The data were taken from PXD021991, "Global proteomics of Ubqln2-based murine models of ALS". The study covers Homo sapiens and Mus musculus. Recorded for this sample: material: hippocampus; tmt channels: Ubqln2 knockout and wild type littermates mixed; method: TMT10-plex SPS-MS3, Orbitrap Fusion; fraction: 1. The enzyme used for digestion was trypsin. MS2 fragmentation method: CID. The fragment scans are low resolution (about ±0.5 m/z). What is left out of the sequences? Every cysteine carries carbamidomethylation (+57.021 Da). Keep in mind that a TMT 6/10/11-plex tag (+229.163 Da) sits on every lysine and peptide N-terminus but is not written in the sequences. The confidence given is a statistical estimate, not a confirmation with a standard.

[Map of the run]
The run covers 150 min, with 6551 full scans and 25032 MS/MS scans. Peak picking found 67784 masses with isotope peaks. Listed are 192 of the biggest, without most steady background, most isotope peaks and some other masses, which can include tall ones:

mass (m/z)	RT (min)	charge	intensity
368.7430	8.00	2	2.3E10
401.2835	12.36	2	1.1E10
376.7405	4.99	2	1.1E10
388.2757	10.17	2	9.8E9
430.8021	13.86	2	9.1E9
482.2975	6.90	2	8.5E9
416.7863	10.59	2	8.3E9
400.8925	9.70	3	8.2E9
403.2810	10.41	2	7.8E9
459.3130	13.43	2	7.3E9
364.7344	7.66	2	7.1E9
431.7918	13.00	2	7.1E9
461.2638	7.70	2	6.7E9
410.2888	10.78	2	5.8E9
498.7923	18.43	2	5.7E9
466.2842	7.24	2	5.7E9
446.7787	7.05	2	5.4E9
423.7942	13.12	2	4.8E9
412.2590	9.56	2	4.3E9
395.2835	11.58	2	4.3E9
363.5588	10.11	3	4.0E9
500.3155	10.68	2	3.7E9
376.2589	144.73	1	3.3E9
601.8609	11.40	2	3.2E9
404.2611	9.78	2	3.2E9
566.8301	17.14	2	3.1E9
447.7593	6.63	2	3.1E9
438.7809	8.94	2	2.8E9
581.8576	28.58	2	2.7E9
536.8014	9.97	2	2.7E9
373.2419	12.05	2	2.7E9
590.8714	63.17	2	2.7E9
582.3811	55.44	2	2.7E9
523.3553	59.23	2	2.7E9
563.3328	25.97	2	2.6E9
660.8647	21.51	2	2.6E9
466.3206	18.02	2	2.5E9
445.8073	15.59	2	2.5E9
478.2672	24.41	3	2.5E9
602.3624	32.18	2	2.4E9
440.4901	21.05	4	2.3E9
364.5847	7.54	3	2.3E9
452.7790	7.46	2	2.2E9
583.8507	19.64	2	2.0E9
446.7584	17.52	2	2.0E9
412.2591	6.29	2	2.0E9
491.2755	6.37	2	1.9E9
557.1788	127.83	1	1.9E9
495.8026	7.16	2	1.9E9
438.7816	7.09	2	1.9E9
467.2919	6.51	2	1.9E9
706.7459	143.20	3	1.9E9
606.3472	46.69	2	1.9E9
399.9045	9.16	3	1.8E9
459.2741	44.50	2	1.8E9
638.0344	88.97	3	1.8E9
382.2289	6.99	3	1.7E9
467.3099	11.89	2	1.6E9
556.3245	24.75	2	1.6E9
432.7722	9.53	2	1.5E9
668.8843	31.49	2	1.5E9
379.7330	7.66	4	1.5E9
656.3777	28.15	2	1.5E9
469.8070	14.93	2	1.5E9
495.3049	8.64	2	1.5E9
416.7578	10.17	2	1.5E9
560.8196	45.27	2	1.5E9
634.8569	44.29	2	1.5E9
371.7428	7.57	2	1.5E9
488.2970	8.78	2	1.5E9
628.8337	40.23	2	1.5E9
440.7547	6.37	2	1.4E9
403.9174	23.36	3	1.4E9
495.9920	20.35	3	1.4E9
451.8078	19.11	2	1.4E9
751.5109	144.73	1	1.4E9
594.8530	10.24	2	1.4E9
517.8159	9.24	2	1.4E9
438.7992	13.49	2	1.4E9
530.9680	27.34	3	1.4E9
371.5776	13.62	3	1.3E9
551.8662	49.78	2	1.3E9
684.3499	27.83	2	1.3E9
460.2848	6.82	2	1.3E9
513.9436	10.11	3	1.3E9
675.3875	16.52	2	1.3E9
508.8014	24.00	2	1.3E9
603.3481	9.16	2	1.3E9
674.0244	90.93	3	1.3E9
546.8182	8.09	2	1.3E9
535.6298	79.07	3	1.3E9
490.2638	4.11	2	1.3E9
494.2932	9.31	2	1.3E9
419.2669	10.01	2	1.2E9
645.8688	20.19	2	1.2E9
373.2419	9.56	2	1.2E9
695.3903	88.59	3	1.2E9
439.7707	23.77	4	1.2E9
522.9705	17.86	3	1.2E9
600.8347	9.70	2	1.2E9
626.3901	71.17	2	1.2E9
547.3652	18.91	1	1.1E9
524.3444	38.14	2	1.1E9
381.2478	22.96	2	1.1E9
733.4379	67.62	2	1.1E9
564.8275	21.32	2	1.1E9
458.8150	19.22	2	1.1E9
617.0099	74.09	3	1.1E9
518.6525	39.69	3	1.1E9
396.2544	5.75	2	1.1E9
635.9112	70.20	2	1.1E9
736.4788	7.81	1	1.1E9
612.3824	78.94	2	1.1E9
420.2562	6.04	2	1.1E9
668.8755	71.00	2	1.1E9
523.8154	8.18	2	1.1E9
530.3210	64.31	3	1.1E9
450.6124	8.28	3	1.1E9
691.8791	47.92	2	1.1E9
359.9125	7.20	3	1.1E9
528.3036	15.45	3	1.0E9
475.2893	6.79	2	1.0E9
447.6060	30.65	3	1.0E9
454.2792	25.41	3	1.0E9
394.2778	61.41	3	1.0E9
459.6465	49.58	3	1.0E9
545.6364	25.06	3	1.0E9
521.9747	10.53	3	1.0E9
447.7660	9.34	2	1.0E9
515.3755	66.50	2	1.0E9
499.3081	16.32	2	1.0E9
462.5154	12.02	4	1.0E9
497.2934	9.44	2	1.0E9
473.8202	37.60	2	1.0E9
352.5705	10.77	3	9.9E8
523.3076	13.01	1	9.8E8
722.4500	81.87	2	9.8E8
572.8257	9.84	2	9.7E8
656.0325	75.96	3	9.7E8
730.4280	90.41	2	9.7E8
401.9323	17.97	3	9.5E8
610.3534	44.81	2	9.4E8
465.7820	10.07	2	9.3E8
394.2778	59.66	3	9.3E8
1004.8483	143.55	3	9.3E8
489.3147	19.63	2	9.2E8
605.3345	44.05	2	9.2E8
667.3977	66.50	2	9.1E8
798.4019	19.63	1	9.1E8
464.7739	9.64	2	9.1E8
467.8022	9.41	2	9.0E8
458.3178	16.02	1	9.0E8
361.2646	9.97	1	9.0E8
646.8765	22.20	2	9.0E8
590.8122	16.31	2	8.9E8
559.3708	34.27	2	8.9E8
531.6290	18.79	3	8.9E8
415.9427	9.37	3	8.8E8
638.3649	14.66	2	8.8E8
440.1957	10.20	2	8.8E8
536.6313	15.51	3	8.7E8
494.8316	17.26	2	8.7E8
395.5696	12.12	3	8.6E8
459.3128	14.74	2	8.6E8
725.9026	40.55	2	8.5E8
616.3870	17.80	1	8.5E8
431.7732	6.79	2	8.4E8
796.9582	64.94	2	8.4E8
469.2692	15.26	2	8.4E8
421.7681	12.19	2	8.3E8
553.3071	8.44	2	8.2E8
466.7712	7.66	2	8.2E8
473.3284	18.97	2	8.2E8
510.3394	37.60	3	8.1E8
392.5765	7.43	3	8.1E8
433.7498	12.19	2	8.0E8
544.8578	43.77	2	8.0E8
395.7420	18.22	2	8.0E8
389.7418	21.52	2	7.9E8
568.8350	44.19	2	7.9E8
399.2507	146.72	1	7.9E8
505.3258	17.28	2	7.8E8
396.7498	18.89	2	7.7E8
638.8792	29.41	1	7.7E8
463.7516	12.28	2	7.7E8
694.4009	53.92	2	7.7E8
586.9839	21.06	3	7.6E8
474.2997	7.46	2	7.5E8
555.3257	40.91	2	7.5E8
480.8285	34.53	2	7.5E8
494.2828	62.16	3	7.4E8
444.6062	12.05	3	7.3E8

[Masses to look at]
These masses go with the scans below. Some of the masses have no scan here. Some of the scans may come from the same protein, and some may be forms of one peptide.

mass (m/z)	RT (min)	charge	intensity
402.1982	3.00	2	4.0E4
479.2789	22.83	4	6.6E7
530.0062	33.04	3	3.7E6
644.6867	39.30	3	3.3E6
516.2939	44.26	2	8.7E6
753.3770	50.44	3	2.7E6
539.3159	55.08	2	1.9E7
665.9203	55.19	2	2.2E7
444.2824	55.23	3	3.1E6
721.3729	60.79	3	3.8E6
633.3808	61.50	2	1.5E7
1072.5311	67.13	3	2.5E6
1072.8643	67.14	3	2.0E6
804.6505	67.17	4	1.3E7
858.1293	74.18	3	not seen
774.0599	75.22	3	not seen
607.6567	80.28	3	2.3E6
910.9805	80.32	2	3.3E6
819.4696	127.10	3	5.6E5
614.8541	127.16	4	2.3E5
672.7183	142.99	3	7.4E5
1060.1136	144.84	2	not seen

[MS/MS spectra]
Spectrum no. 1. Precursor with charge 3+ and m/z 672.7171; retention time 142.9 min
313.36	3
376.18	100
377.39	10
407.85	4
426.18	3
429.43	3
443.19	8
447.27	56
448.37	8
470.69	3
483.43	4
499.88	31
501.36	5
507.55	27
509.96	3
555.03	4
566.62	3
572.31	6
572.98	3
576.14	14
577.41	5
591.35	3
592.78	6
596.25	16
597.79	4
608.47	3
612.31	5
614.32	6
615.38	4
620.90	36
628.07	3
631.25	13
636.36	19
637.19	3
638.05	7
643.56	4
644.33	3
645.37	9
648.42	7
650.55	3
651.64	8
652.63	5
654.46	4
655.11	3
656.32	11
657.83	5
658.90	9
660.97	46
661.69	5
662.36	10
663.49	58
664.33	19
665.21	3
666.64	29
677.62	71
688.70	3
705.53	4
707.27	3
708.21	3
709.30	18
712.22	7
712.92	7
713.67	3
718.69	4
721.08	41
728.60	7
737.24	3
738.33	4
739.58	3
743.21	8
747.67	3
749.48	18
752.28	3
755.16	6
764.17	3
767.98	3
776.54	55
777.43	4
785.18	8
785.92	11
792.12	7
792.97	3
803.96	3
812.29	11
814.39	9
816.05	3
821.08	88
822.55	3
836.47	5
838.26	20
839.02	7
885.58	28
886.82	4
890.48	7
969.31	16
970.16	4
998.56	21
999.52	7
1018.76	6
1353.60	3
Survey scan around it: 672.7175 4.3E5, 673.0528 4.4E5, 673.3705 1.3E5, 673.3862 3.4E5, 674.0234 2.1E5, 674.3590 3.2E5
Annotation: 376.18 = y1; 447.27 = y2; 576.14 = y3; 663.49 = y4; 776.54 = y5; 890.48 = y6; 509.96 = y7(2+); 501.36 = b3; 614.32 = b4; 814.39 = b6; 885.58 = b7; 998.56 = b8; 499.88 = b8(2+); 620.90 = b10(2+); 1353.60 = b11; 677.62 = b11(2+); 721.08 = b12(2+); 821.08 = b14(2+); 645.37 = y4-H2O; 749.48 = y12-H2O(2+); 596.25 = b4-H2O; 448.37 = y2 isotope; 664.33 = y4 isotope; 777.43 = y5 isotope; 999.52 = b8 isotope
Peptide call: AEALEAAIQNLSEAK
ID confidence: very high
Alternatives: none

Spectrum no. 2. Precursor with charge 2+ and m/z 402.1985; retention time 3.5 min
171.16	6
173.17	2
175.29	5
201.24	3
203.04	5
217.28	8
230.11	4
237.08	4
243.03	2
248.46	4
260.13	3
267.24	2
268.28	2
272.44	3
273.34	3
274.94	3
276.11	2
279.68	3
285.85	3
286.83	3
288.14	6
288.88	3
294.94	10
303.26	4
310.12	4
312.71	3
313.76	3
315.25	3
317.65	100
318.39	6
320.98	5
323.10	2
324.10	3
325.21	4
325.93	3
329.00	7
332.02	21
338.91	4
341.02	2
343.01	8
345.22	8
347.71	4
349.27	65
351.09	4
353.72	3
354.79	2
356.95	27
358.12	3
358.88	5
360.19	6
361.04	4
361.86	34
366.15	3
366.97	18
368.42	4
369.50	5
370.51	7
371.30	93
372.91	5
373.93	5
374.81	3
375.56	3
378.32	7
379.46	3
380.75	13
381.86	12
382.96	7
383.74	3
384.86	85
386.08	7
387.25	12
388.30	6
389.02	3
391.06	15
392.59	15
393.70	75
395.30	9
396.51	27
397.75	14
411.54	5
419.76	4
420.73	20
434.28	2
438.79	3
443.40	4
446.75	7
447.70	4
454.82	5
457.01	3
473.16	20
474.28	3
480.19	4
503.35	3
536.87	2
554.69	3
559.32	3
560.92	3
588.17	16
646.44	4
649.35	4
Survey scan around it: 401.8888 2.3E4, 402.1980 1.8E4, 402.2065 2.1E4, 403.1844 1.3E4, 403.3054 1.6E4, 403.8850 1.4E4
Annotation: none made
Peptide call: none found

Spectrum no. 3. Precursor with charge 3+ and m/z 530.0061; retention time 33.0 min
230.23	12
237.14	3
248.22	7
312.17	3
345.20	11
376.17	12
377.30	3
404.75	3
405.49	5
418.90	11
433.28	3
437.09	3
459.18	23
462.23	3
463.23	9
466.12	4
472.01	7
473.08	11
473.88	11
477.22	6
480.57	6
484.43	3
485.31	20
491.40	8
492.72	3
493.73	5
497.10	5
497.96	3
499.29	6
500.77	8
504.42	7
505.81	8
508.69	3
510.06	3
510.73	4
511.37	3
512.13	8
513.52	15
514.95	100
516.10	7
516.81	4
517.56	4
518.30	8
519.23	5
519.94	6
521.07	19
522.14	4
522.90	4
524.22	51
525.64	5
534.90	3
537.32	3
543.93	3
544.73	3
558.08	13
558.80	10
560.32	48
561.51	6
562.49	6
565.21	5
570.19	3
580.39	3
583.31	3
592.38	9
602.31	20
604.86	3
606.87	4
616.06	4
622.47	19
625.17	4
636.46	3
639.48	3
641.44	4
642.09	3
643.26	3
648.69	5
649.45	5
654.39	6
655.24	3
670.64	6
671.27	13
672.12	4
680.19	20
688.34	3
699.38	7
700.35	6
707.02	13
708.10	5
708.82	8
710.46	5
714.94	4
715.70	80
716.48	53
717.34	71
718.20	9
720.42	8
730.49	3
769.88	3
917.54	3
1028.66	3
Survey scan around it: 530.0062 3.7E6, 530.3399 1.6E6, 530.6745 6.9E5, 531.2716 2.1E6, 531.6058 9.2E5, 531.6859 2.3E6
Annotation: 376.17 = y1; 463.23 = y2; 560.32 = y3; 917.54 = y4; 622.47 = y7(2+); 345.20 = b1; 459.18 = b2; 230.23 = b2(2+); 671.27 = b4; 1028.66 = b5; 514.95 = b5(2+); 524.22 = precursor-H2O(3+); 377.30 = y1 isotope; 561.51 = y3 isotope; 672.12 = b4 isotope
Peptide call: DNVLKPSK
ID confidence: very high
Alternatives: none

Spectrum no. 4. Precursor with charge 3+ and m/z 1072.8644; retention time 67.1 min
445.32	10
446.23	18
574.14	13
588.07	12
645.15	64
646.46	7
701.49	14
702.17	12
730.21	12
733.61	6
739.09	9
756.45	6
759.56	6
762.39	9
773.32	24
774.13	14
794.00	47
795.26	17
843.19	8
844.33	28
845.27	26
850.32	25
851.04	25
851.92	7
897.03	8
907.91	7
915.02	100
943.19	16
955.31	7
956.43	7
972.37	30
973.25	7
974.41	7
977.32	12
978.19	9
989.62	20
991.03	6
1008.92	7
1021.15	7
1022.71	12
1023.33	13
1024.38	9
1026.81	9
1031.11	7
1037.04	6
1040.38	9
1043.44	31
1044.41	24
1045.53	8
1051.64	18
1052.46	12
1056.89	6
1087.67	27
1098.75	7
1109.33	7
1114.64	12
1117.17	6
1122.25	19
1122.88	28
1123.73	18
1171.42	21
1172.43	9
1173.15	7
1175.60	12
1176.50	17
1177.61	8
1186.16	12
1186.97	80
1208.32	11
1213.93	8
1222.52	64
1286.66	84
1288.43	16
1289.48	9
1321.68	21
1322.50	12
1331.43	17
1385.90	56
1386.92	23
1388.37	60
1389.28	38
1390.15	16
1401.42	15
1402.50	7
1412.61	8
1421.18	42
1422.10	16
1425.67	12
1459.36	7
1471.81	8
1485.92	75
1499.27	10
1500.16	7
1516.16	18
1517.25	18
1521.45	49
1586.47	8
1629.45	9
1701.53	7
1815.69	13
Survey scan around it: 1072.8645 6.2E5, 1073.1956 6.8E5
Annotation: 446.23 = y4; 574.14 = y5; 645.15 = y6; 773.32 = y7; 844.33 = y8; 972.37 = y9; 1043.44 = y10; 1171.42 = y12; 1331.43 = y13; 1388.37 = y14; 1815.69 = y18; 1425.67 = y27(2+); 1175.60 = b8; 1288.43 = b9; 701.49 = b10(2+); 794.00 = b12(2+); 850.32 = b13(2+); 915.02 = b14(2+); 1023.33 = b16(2+); 1087.67 = b18(2+); 1122.88 = b19(2+); 1186.97 = b20(2+); 1222.52 = b21(2+); 1286.66 = b22(2+); 1385.90 = b24(2+); 1485.92 = b26(2+); 1521.45 = b27(2+); 955.31 = y9-NH3; 1412.61 = b25-H2O(2+); 774.13 = y7 isotope; 973.25 = y9 isotope; 1044.41 = y10 isotope; 1172.43 = y12 isotope; 1289.48 = b9 isotope; 1389.28 = y14 isotope
Peptide call: HHQEEVGELLGQIQ(deam)GCGAAQAQAQAEAR
ID confidence: moderate
Alternatives: HHQEEVGELLGQ(deam)IQGCGAAQAQAQAEAR, very low

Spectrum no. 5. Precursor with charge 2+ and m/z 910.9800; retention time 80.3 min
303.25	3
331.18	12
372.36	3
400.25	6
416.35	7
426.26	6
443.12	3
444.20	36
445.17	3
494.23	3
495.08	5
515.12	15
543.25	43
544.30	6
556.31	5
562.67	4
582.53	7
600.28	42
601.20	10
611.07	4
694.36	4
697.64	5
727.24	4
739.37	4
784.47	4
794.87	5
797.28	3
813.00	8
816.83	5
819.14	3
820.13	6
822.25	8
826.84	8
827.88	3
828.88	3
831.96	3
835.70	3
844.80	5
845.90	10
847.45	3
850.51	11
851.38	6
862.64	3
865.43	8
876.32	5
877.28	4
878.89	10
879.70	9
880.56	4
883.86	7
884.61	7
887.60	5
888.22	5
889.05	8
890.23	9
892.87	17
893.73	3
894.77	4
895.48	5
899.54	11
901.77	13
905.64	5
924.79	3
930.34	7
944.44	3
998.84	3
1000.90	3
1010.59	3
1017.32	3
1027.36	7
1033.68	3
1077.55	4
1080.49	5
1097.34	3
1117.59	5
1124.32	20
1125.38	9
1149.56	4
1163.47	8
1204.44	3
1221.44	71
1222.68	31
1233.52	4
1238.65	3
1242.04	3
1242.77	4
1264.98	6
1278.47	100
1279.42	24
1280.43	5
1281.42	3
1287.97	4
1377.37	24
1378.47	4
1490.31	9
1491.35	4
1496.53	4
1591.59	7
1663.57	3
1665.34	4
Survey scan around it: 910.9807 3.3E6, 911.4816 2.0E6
Annotation: 930.34 = y7; 1027.36 = y8; 1124.32 = y9; 562.67 = y9(2+); 1221.44 = y10; 1278.47 = y11; 1377.37 = y12; 331.18 = b1; 444.20 = b2; 543.25 = b3; 600.28 = b4; 1238.65 = b10; 1204.44 = y10-NH3; 426.26 = b2-H2O; 515.12 = a3; 901.77 = precursor-H2O(2+); 445.17 = b2 isotope; 544.30 = b3 isotope; 601.20 = b4 isotope; 1125.38 = y9 isotope; 1279.42 = y11 isotope; 1378.47 = y12 isotope
Peptide call: TLVGPPPPSYTCFR
ID confidence: very high
Alternatives: none

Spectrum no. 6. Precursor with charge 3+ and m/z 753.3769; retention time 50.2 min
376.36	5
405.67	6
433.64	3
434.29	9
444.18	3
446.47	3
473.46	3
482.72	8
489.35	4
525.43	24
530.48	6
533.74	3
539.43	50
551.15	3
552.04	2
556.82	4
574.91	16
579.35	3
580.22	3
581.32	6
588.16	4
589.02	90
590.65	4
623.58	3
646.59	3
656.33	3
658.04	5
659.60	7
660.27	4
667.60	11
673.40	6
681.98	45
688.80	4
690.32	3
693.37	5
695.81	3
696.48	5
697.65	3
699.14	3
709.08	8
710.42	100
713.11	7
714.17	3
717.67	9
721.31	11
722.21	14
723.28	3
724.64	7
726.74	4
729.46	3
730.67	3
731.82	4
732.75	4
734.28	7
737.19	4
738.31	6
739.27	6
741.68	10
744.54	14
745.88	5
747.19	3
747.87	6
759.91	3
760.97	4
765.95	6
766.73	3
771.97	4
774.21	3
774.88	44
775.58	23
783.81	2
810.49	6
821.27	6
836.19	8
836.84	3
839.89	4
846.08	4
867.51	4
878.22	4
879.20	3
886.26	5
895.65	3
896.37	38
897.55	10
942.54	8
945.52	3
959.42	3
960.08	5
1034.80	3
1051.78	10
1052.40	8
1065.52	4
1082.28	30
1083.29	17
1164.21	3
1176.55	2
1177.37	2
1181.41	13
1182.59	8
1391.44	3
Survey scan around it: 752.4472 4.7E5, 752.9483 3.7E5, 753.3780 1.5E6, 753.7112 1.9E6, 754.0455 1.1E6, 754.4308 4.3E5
Annotation: 896.37 = y9; 1082.28 = y10; 1181.41 = y11; 775.58 = y15(2+); 444.18 = b2; 581.32 = b3; 810.49 = b5; 867.51 = b6; 434.29 = b6(2+); 482.72 = b7(2+); 539.43 = b8(2+); 1176.55 = b9; 589.02 = b9(2+); 681.98 = b10(2+); 774.88 = b12(2+); 1051.78 = b18(2+); 710.42 = b11(2+) or y7; 897.55 = y9 isotope; 1083.29 = y10 isotope; 1182.59 = y11 isotope
Peptide call: VDHQTGPIVWGEPGTNGQH
ID confidence: very high
Alternatives: none

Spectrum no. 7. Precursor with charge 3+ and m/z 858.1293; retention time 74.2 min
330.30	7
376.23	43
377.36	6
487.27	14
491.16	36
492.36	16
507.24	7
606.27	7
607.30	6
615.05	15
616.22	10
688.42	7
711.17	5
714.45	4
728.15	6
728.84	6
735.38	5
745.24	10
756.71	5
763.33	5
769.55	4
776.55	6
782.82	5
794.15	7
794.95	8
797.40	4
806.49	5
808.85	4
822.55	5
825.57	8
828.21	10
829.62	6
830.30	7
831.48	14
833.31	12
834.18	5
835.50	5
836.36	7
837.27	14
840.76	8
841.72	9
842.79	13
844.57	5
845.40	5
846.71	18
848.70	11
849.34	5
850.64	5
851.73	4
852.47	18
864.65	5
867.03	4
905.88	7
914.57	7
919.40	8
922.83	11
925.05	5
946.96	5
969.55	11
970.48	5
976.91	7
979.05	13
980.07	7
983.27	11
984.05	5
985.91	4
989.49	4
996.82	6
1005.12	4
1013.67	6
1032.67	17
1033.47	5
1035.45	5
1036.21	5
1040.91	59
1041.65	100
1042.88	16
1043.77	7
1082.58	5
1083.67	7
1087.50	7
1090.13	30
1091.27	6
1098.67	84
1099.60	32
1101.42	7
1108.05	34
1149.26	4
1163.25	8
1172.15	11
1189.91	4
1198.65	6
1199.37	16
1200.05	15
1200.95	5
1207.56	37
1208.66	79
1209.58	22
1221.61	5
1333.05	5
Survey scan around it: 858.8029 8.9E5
Annotation: 376.23 = y1; 491.16 = y2; 606.27 = y3; 735.38 = y4; 688.42 = y9(2+); 745.24 = y10(2+); 922.83 = y13(2+); 979.05 = y14(2+); 1108.05 = y16(2+); 487.27 = b2; 969.55 = b6; 1082.58 = b7; 983.27 = b14(2+); 1040.91 = b15(2+); 1098.67 = b16(2+); 377.36 = y1 isotope; 970.48 = b6 isotope
Peptide call: QEQLQLINNQLREEDDK isolated at M+1
ID confidence: moderate
Alternatives: QEQLQ(deam)LINNQLREEDDK, very low

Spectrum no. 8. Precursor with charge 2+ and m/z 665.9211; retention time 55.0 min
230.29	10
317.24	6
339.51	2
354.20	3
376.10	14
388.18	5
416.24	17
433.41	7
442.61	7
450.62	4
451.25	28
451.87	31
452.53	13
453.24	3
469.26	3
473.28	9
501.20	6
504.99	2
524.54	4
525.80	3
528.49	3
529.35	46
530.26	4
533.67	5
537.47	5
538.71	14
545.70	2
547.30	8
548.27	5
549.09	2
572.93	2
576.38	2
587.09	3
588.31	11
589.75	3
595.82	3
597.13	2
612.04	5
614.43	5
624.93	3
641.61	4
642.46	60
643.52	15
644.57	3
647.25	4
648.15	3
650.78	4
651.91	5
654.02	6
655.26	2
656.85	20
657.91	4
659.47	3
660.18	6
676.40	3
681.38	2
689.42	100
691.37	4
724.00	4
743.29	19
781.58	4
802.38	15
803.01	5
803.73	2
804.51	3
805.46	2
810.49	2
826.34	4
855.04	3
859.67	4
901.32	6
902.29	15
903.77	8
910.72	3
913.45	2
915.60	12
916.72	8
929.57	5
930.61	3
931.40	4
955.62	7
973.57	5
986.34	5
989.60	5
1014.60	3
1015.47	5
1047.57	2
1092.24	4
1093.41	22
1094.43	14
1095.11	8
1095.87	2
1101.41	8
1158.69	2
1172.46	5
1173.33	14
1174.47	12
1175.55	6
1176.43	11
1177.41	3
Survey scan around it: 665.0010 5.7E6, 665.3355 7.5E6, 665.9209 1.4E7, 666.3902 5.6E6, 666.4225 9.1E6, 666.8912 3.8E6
Annotation: 376.10 = y1; 689.42 = y4; 802.38 = y5; 915.60 = y6; 1014.60 = y7; 317.24 = b1; 416.24 = b2; 529.35 = b3; 642.46 = b4; 955.62 = b7; 388.18 = a2; 656.85 = precursor-H2O(2+); 530.26 = b3 isotope; 643.52 = b4 isotope; 916.72 = y6 isotope
Peptide call: SVLLPSEK
ID confidence: very high
Alternatives: none

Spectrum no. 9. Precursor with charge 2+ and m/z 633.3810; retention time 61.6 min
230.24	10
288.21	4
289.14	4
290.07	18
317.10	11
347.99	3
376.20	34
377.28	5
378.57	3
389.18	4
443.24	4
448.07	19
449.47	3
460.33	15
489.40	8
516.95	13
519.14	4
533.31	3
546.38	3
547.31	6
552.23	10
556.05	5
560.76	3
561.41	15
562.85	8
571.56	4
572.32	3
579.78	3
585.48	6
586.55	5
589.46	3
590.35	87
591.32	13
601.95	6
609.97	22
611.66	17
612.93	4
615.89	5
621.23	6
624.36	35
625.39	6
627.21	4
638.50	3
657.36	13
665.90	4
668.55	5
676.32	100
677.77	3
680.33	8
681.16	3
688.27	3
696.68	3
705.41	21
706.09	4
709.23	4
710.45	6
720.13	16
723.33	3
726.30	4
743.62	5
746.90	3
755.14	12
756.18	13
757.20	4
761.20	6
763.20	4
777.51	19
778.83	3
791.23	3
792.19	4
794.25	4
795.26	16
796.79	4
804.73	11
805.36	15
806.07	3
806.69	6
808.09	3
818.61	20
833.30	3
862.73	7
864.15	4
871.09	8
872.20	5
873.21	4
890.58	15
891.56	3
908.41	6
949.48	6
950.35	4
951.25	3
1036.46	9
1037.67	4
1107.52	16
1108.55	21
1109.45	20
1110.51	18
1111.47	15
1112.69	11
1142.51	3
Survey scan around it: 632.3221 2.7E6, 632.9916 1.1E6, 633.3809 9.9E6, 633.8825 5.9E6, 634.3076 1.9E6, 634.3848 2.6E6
Annotation: 376.20 = y1; 489.40 = y2; 590.35 = y3; 705.41 = y4; 818.61 = y5; 949.48 = y6; 317.10 = b1; 448.07 = b2; 561.41 = b3; 676.32 = b4; 777.51 = b5; 890.58 = b6; 533.31 = a3; 624.36 = precursor-H2O(2+); 377.28 = y1 isotope; 591.32 = y3 isotope; 891.56 = b6 isotope; 950.35 = y6 isotope
Peptide call: SMLDTIK
ID confidence: very high
Alternatives: none

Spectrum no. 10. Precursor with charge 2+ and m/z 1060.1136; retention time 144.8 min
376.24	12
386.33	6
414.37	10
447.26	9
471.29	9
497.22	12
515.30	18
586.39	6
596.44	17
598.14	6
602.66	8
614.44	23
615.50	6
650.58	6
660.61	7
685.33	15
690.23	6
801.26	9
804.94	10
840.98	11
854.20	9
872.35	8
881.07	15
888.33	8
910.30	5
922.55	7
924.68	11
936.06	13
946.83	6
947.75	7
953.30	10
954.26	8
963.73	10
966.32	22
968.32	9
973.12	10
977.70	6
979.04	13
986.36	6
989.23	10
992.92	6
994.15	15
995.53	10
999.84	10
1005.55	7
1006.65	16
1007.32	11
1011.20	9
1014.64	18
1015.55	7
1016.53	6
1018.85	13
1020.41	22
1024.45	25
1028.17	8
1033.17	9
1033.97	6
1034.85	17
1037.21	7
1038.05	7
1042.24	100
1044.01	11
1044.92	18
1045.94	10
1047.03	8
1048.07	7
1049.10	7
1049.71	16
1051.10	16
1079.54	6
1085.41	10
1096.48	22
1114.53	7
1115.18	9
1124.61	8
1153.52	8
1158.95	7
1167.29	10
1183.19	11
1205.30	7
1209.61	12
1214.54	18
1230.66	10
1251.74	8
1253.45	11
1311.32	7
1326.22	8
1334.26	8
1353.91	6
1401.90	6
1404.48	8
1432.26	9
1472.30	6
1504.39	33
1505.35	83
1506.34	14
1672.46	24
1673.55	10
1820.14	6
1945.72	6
Annotation: 376.24 = y1; 447.26 = y2; 1504.39 = y11; 515.30 = b3; 614.44 = b4; 953.30 = b7; 497.22 = b3-H2O; 586.39 = a4; 615.50 = b4 isotope
Peptide call: ALTVPELTQQVFDAK isolated at M+1
ID confidence: low
Alternatives: ALTVPELTQ(deam)QVFDAK, very low; ALTVPELTQQ(deam)VFDAK, very low

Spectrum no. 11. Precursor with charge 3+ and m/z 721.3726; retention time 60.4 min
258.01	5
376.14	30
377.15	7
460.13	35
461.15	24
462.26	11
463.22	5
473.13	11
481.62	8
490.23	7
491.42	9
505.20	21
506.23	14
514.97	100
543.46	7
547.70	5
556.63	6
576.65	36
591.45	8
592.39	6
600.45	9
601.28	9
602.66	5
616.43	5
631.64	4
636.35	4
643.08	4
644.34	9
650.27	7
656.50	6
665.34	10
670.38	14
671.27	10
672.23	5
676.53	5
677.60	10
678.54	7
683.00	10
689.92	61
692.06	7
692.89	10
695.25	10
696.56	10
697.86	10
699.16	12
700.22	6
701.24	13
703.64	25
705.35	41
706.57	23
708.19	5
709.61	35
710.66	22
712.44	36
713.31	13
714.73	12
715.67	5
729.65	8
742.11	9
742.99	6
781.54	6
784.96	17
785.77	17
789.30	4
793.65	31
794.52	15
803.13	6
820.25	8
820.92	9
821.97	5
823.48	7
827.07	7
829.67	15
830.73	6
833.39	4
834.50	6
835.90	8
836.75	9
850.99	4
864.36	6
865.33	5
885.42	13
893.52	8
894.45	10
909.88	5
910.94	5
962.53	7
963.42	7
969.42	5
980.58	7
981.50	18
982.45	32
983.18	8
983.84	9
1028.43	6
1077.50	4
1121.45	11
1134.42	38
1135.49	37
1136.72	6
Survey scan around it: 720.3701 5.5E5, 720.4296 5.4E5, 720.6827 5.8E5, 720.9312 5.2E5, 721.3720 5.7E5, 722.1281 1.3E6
Annotation: 376.14 = y1; 505.20 = y2; 834.50 = y5; 1028.43 = y7; 514.97 = y7(2+); 665.34 = y10(2+); 836.75 = y13(2+); 490.23 = b2; 833.39 = b5; 962.53 = b6; 1077.50 = b7; 1134.42 = b8; 705.35 = y4 or b4; 729.65 = y11(2+) or b11(2+); 784.96 = b12-H2O(2+) or y12-NH3(2+); 793.65 = y12(2+) or b12(2+); 377.15 = y1 isotope
Peptide call: LFSQQEN(deam)GPPEEAEK
ID confidence: high
Alternatives: none

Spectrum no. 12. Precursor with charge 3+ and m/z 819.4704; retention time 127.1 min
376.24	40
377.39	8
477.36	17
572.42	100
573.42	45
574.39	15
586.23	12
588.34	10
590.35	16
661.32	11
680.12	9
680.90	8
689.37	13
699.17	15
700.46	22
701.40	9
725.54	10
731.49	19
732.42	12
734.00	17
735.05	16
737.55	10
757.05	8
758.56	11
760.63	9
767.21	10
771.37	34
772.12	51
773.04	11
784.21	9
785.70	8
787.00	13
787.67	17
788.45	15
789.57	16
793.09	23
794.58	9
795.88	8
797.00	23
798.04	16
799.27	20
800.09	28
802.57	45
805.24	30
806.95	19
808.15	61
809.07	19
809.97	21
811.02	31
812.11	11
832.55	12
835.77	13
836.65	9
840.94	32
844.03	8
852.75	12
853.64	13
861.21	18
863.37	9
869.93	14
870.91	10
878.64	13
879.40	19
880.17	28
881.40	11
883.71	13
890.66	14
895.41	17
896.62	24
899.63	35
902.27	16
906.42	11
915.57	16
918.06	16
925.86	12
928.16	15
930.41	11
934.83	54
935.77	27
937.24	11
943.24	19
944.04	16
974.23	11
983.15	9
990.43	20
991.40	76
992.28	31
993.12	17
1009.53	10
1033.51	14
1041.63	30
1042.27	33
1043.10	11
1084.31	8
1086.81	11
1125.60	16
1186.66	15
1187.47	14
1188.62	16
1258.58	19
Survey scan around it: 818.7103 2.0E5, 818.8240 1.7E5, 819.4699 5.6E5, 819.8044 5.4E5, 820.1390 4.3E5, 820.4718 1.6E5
Annotation: 376.24 = y1; 572.42 = y3; 700.46 = y4; 787.67 = y5; 915.57 = y6; 734.00 = y12(2+); 586.23 = b3; 990.43 = b7; 1186.66 = b9; 771.37 = b13(2+); 943.24 = b16(2+); 991.40 = b17(2+); 879.40 = y15(2+) or b15(2+); 377.39 = y1 isotope; 573.42 = y3 isotope; 701.40 = y4 isotope; 1187.47 = b9 isotope
Peptide call: DLQLSGFPVAGNLQSQPVK
ID confidence: very high
Alternatives: none

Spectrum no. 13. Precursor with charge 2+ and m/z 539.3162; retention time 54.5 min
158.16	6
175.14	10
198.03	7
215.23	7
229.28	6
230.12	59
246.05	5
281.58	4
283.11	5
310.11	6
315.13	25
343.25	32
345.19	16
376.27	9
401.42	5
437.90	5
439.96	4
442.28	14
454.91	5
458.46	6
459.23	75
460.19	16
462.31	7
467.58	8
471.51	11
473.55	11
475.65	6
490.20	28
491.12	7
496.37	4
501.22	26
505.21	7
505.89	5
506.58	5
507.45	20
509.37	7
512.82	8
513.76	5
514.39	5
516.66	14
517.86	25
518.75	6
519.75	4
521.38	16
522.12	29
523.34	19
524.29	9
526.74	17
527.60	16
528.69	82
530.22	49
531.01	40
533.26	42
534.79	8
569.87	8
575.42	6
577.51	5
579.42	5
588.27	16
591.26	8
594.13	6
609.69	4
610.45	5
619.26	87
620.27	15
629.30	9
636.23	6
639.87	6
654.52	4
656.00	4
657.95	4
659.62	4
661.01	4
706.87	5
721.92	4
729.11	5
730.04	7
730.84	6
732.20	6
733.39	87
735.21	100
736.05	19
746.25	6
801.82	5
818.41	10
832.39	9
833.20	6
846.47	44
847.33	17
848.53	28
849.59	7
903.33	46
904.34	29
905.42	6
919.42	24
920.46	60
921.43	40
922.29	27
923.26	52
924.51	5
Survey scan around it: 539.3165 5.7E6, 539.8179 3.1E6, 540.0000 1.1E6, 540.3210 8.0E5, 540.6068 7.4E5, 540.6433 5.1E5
Annotation: 175.14 = y1; 345.19 = y3; 459.23 = y4; 230.12 = y4(2+); 588.27 = y5; 735.21 = y6; 343.25 = b1; 490.20 = b2; 619.26 = b3; 733.39 = b4; 846.47 = b5; 903.33 = b6; 442.28 = y4-NH3; 315.13 = a1; 462.31 = a2; 591.26 = a3; 530.22 = precursor-H2O(2+); 460.19 = y4 isotope; 491.12 = b2 isotope; 620.27 = b3 isotope; 736.05 = y6 isotope; 847.33 = b5 isotope; 904.34 = b6 isotope
Peptide call: LFENIGR
ID confidence: high
Alternatives: none

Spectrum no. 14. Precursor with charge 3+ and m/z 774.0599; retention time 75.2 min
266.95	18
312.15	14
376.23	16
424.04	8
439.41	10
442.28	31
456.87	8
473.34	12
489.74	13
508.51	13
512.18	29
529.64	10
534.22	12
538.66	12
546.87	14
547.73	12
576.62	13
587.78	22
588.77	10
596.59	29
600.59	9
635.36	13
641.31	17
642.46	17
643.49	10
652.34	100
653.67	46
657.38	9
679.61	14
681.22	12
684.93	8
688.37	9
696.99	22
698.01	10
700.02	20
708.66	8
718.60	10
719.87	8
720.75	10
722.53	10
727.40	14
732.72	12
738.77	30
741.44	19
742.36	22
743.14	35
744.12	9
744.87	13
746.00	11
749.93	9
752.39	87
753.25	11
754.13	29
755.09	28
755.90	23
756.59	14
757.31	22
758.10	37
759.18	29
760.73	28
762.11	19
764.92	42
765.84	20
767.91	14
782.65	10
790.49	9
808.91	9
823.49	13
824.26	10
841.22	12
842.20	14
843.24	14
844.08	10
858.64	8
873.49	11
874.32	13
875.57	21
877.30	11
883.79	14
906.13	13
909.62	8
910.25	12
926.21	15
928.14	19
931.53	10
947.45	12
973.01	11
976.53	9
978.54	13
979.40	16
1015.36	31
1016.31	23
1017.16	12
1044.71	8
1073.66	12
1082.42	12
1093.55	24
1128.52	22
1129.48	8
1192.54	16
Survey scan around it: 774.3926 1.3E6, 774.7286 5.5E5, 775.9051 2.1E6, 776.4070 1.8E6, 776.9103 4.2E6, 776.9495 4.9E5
Annotation: 312.15 = y2; 512.18 = y4; 641.31 = y5; 841.22 = y7; 1015.36 = y9; 508.51 = y9(2+); 1128.52 = y10; 722.53 = y13(2+); 652.34 = b4; 877.30 = b6; 978.54 = b7; 1093.55 = b8; 1192.54 = b9; 653.67 = b10(2+); 696.99 = b11(2+); 1073.66 = b18(2+); 376.23 = a2; 1016.31 = y9 isotope; 1129.48 = y10 isotope
Peptide call: SSTFPQTDVLSSSLEAEHR
ID confidence: very high
Alternatives: none

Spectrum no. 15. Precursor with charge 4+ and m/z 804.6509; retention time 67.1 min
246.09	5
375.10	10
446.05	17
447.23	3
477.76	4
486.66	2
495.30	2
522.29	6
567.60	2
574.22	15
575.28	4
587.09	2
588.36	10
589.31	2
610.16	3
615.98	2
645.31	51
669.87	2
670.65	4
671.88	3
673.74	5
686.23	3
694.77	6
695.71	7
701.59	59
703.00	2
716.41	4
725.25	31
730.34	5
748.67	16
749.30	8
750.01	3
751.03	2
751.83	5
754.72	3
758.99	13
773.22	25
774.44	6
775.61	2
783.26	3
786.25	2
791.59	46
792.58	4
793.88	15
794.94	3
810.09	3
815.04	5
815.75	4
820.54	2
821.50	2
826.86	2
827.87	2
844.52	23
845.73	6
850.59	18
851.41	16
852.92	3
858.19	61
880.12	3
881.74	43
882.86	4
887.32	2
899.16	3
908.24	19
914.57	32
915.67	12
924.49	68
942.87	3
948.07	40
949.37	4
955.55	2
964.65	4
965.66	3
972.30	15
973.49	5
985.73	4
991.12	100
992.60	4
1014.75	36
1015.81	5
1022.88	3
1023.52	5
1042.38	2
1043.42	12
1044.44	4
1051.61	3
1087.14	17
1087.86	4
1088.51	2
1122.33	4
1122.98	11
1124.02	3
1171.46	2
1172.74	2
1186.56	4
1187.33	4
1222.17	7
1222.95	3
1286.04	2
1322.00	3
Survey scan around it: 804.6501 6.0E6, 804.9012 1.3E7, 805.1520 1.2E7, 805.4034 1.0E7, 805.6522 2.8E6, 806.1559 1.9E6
Annotation: 246.09 = y2; 375.10 = y3; 446.05 = y4; 574.22 = y5; 645.31 = y6; 773.22 = y7; 844.52 = y8; 972.30 = y9; 1043.42 = y10; 1171.46 = y12; 694.77 = y14(2+); 758.99 = y15(2+); 908.24 = y18(2+); 588.36 = b8(2+); 793.88 = b12(2+); 850.59 = b13(2+); 914.57 = b14(2+); 1051.61 = b17(2+); 1087.14 = b18(2+); 725.25 = b18(3+); 1122.98 = b19(2+); 748.67 = b19(3+); 1186.56 = b20(2+); 791.59 = b20(3+); 1222.17 = b21(2+); 1286.04 = b22(2+); 881.74 = b23(3+); 924.49 = b24(3+); 948.07 = b25(3+); 991.12 = b26(3+); 1014.75 = b27(3+); 701.59 = b17(3+) or b10(2+); 447.23 = y4 isotope; 575.28 = y5 isotope; 973.49 = y9 isotope; 1044.44 = y10 isotope
Peptide call: HHQEEVGELLGQIQGCGAAQAQAQAEAR
ID confidence: very high
Alternatives: none

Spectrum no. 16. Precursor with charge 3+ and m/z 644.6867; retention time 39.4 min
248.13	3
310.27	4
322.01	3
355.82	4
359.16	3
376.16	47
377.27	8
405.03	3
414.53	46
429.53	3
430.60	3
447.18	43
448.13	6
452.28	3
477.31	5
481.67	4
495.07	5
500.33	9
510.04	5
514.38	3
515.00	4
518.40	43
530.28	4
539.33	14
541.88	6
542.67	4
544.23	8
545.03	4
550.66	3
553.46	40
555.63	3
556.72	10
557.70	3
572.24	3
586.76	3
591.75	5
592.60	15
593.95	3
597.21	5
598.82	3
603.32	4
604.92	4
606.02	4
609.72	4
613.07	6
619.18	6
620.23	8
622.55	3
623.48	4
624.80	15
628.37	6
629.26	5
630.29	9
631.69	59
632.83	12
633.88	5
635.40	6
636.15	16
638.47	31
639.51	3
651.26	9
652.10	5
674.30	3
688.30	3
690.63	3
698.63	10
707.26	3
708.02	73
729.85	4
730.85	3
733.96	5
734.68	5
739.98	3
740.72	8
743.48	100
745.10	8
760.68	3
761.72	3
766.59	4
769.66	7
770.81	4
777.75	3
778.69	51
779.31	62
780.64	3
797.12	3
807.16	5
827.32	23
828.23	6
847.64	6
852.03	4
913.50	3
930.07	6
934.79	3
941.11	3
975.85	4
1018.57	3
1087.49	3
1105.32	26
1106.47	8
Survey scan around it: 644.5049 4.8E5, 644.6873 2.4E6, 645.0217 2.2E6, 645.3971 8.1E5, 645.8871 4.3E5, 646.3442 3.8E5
Annotation: 376.16 = y1; 447.18 = y2; 518.40 = y3; 827.32 = y6; 414.53 = y6(2+); 530.28 = b4; 1105.32 = b11; 553.46 = b11(2+); 651.26 = b13(2+); 708.02 = b14(2+); 743.48 = b15(2+); 779.31 = b16(2+); 500.33 = y3-H2O; 544.23 = b11-H2O(2+); 592.60 = b12-H2O(2+); 698.63 = b14-H2O(2+); 638.47 = precursor-H2O(3+); 377.27 = y1 isotope; 448.13 = y2 isotope; 828.23 = y6 isotope; 1106.47 = b11 isotope
Peptide call: GATADDSGGGSPVLAAK
ID confidence: very high
Alternatives: none

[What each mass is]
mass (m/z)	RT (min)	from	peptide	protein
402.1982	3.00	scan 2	no label	-
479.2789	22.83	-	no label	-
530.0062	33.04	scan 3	DNVLKPSK	Rbbp6
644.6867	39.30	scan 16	GATADDSGGGSPVLAAK	Fmn2
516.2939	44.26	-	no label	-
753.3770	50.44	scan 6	VDHQTGPIVWGEPGTNGQH	Gpi
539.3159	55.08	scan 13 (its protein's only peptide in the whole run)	LFENIGR	Stk11 (rests on one peptide)
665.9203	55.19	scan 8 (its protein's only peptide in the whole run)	SVLLPSEK	Sorbs1 (rests on one peptide)
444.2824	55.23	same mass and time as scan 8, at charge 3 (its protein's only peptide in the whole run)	SVLLPSEK	Sorbs1 (rests on one peptide)
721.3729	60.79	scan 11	LFSQQEN(deam)GPPEEAEK	Fmn2
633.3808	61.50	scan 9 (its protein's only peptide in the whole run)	SMLDTIK	Grid1 (rests on one peptide)
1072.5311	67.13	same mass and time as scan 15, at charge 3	HHQEEVGELLGQIQGCGAAQAQAQAEAR	Nefh
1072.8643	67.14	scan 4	HHQEEVGELLGQIQ(deam)GCGAAQAQAQAEAR (site uncertain)	Nefh
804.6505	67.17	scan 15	HHQEEVGELLGQIQGCGAAQAQAQAEAR	Nefh
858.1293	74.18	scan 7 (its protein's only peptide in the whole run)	QEQLQLINNQLREEDDK isolated at M+1 (uncertain)	Limch1, if the peptide is right (rests on one peptide)
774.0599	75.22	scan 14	SSTFPQTDVLSSSLEAEHR	Gpbp1
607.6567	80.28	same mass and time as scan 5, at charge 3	TLVGPPPPSYTCFR	Rbbp6
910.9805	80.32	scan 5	TLVGPPPPSYTCFR	Rbbp6
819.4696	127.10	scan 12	DLQLSGFPVAGNLQSQPVK	Gpbp1
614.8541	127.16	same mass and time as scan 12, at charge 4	DLQLSGFPVAGNLQSQPVK	Gpbp1
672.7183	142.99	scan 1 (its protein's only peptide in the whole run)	AEALEAAIQNLSEAK	Anapc5 (rests on one peptide)
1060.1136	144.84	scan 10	ALTVPELTQQVFDAK isolated at M+1 (modification uncertain)	Tubb5

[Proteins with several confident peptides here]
- Scans 3 and 5: 2 peptides of E3 ubiquitin-protein ligase RBBP6 (Rbbp6, P97868). These scans cover residues 151-164 and 1033-1040 of its 1790 residues.
- Scans 11 and 16: 2 peptides of Formin-2 (Fmn2, Q9JL04). These scans cover residues 483-499 and 523-537 of its 1578 residues.
- Scans 12 and 14: 2 peptides of Vasculin (Gpbp1, Q6NXH3). These scans cover residues 182-200 and 369-387 of its 473 residues.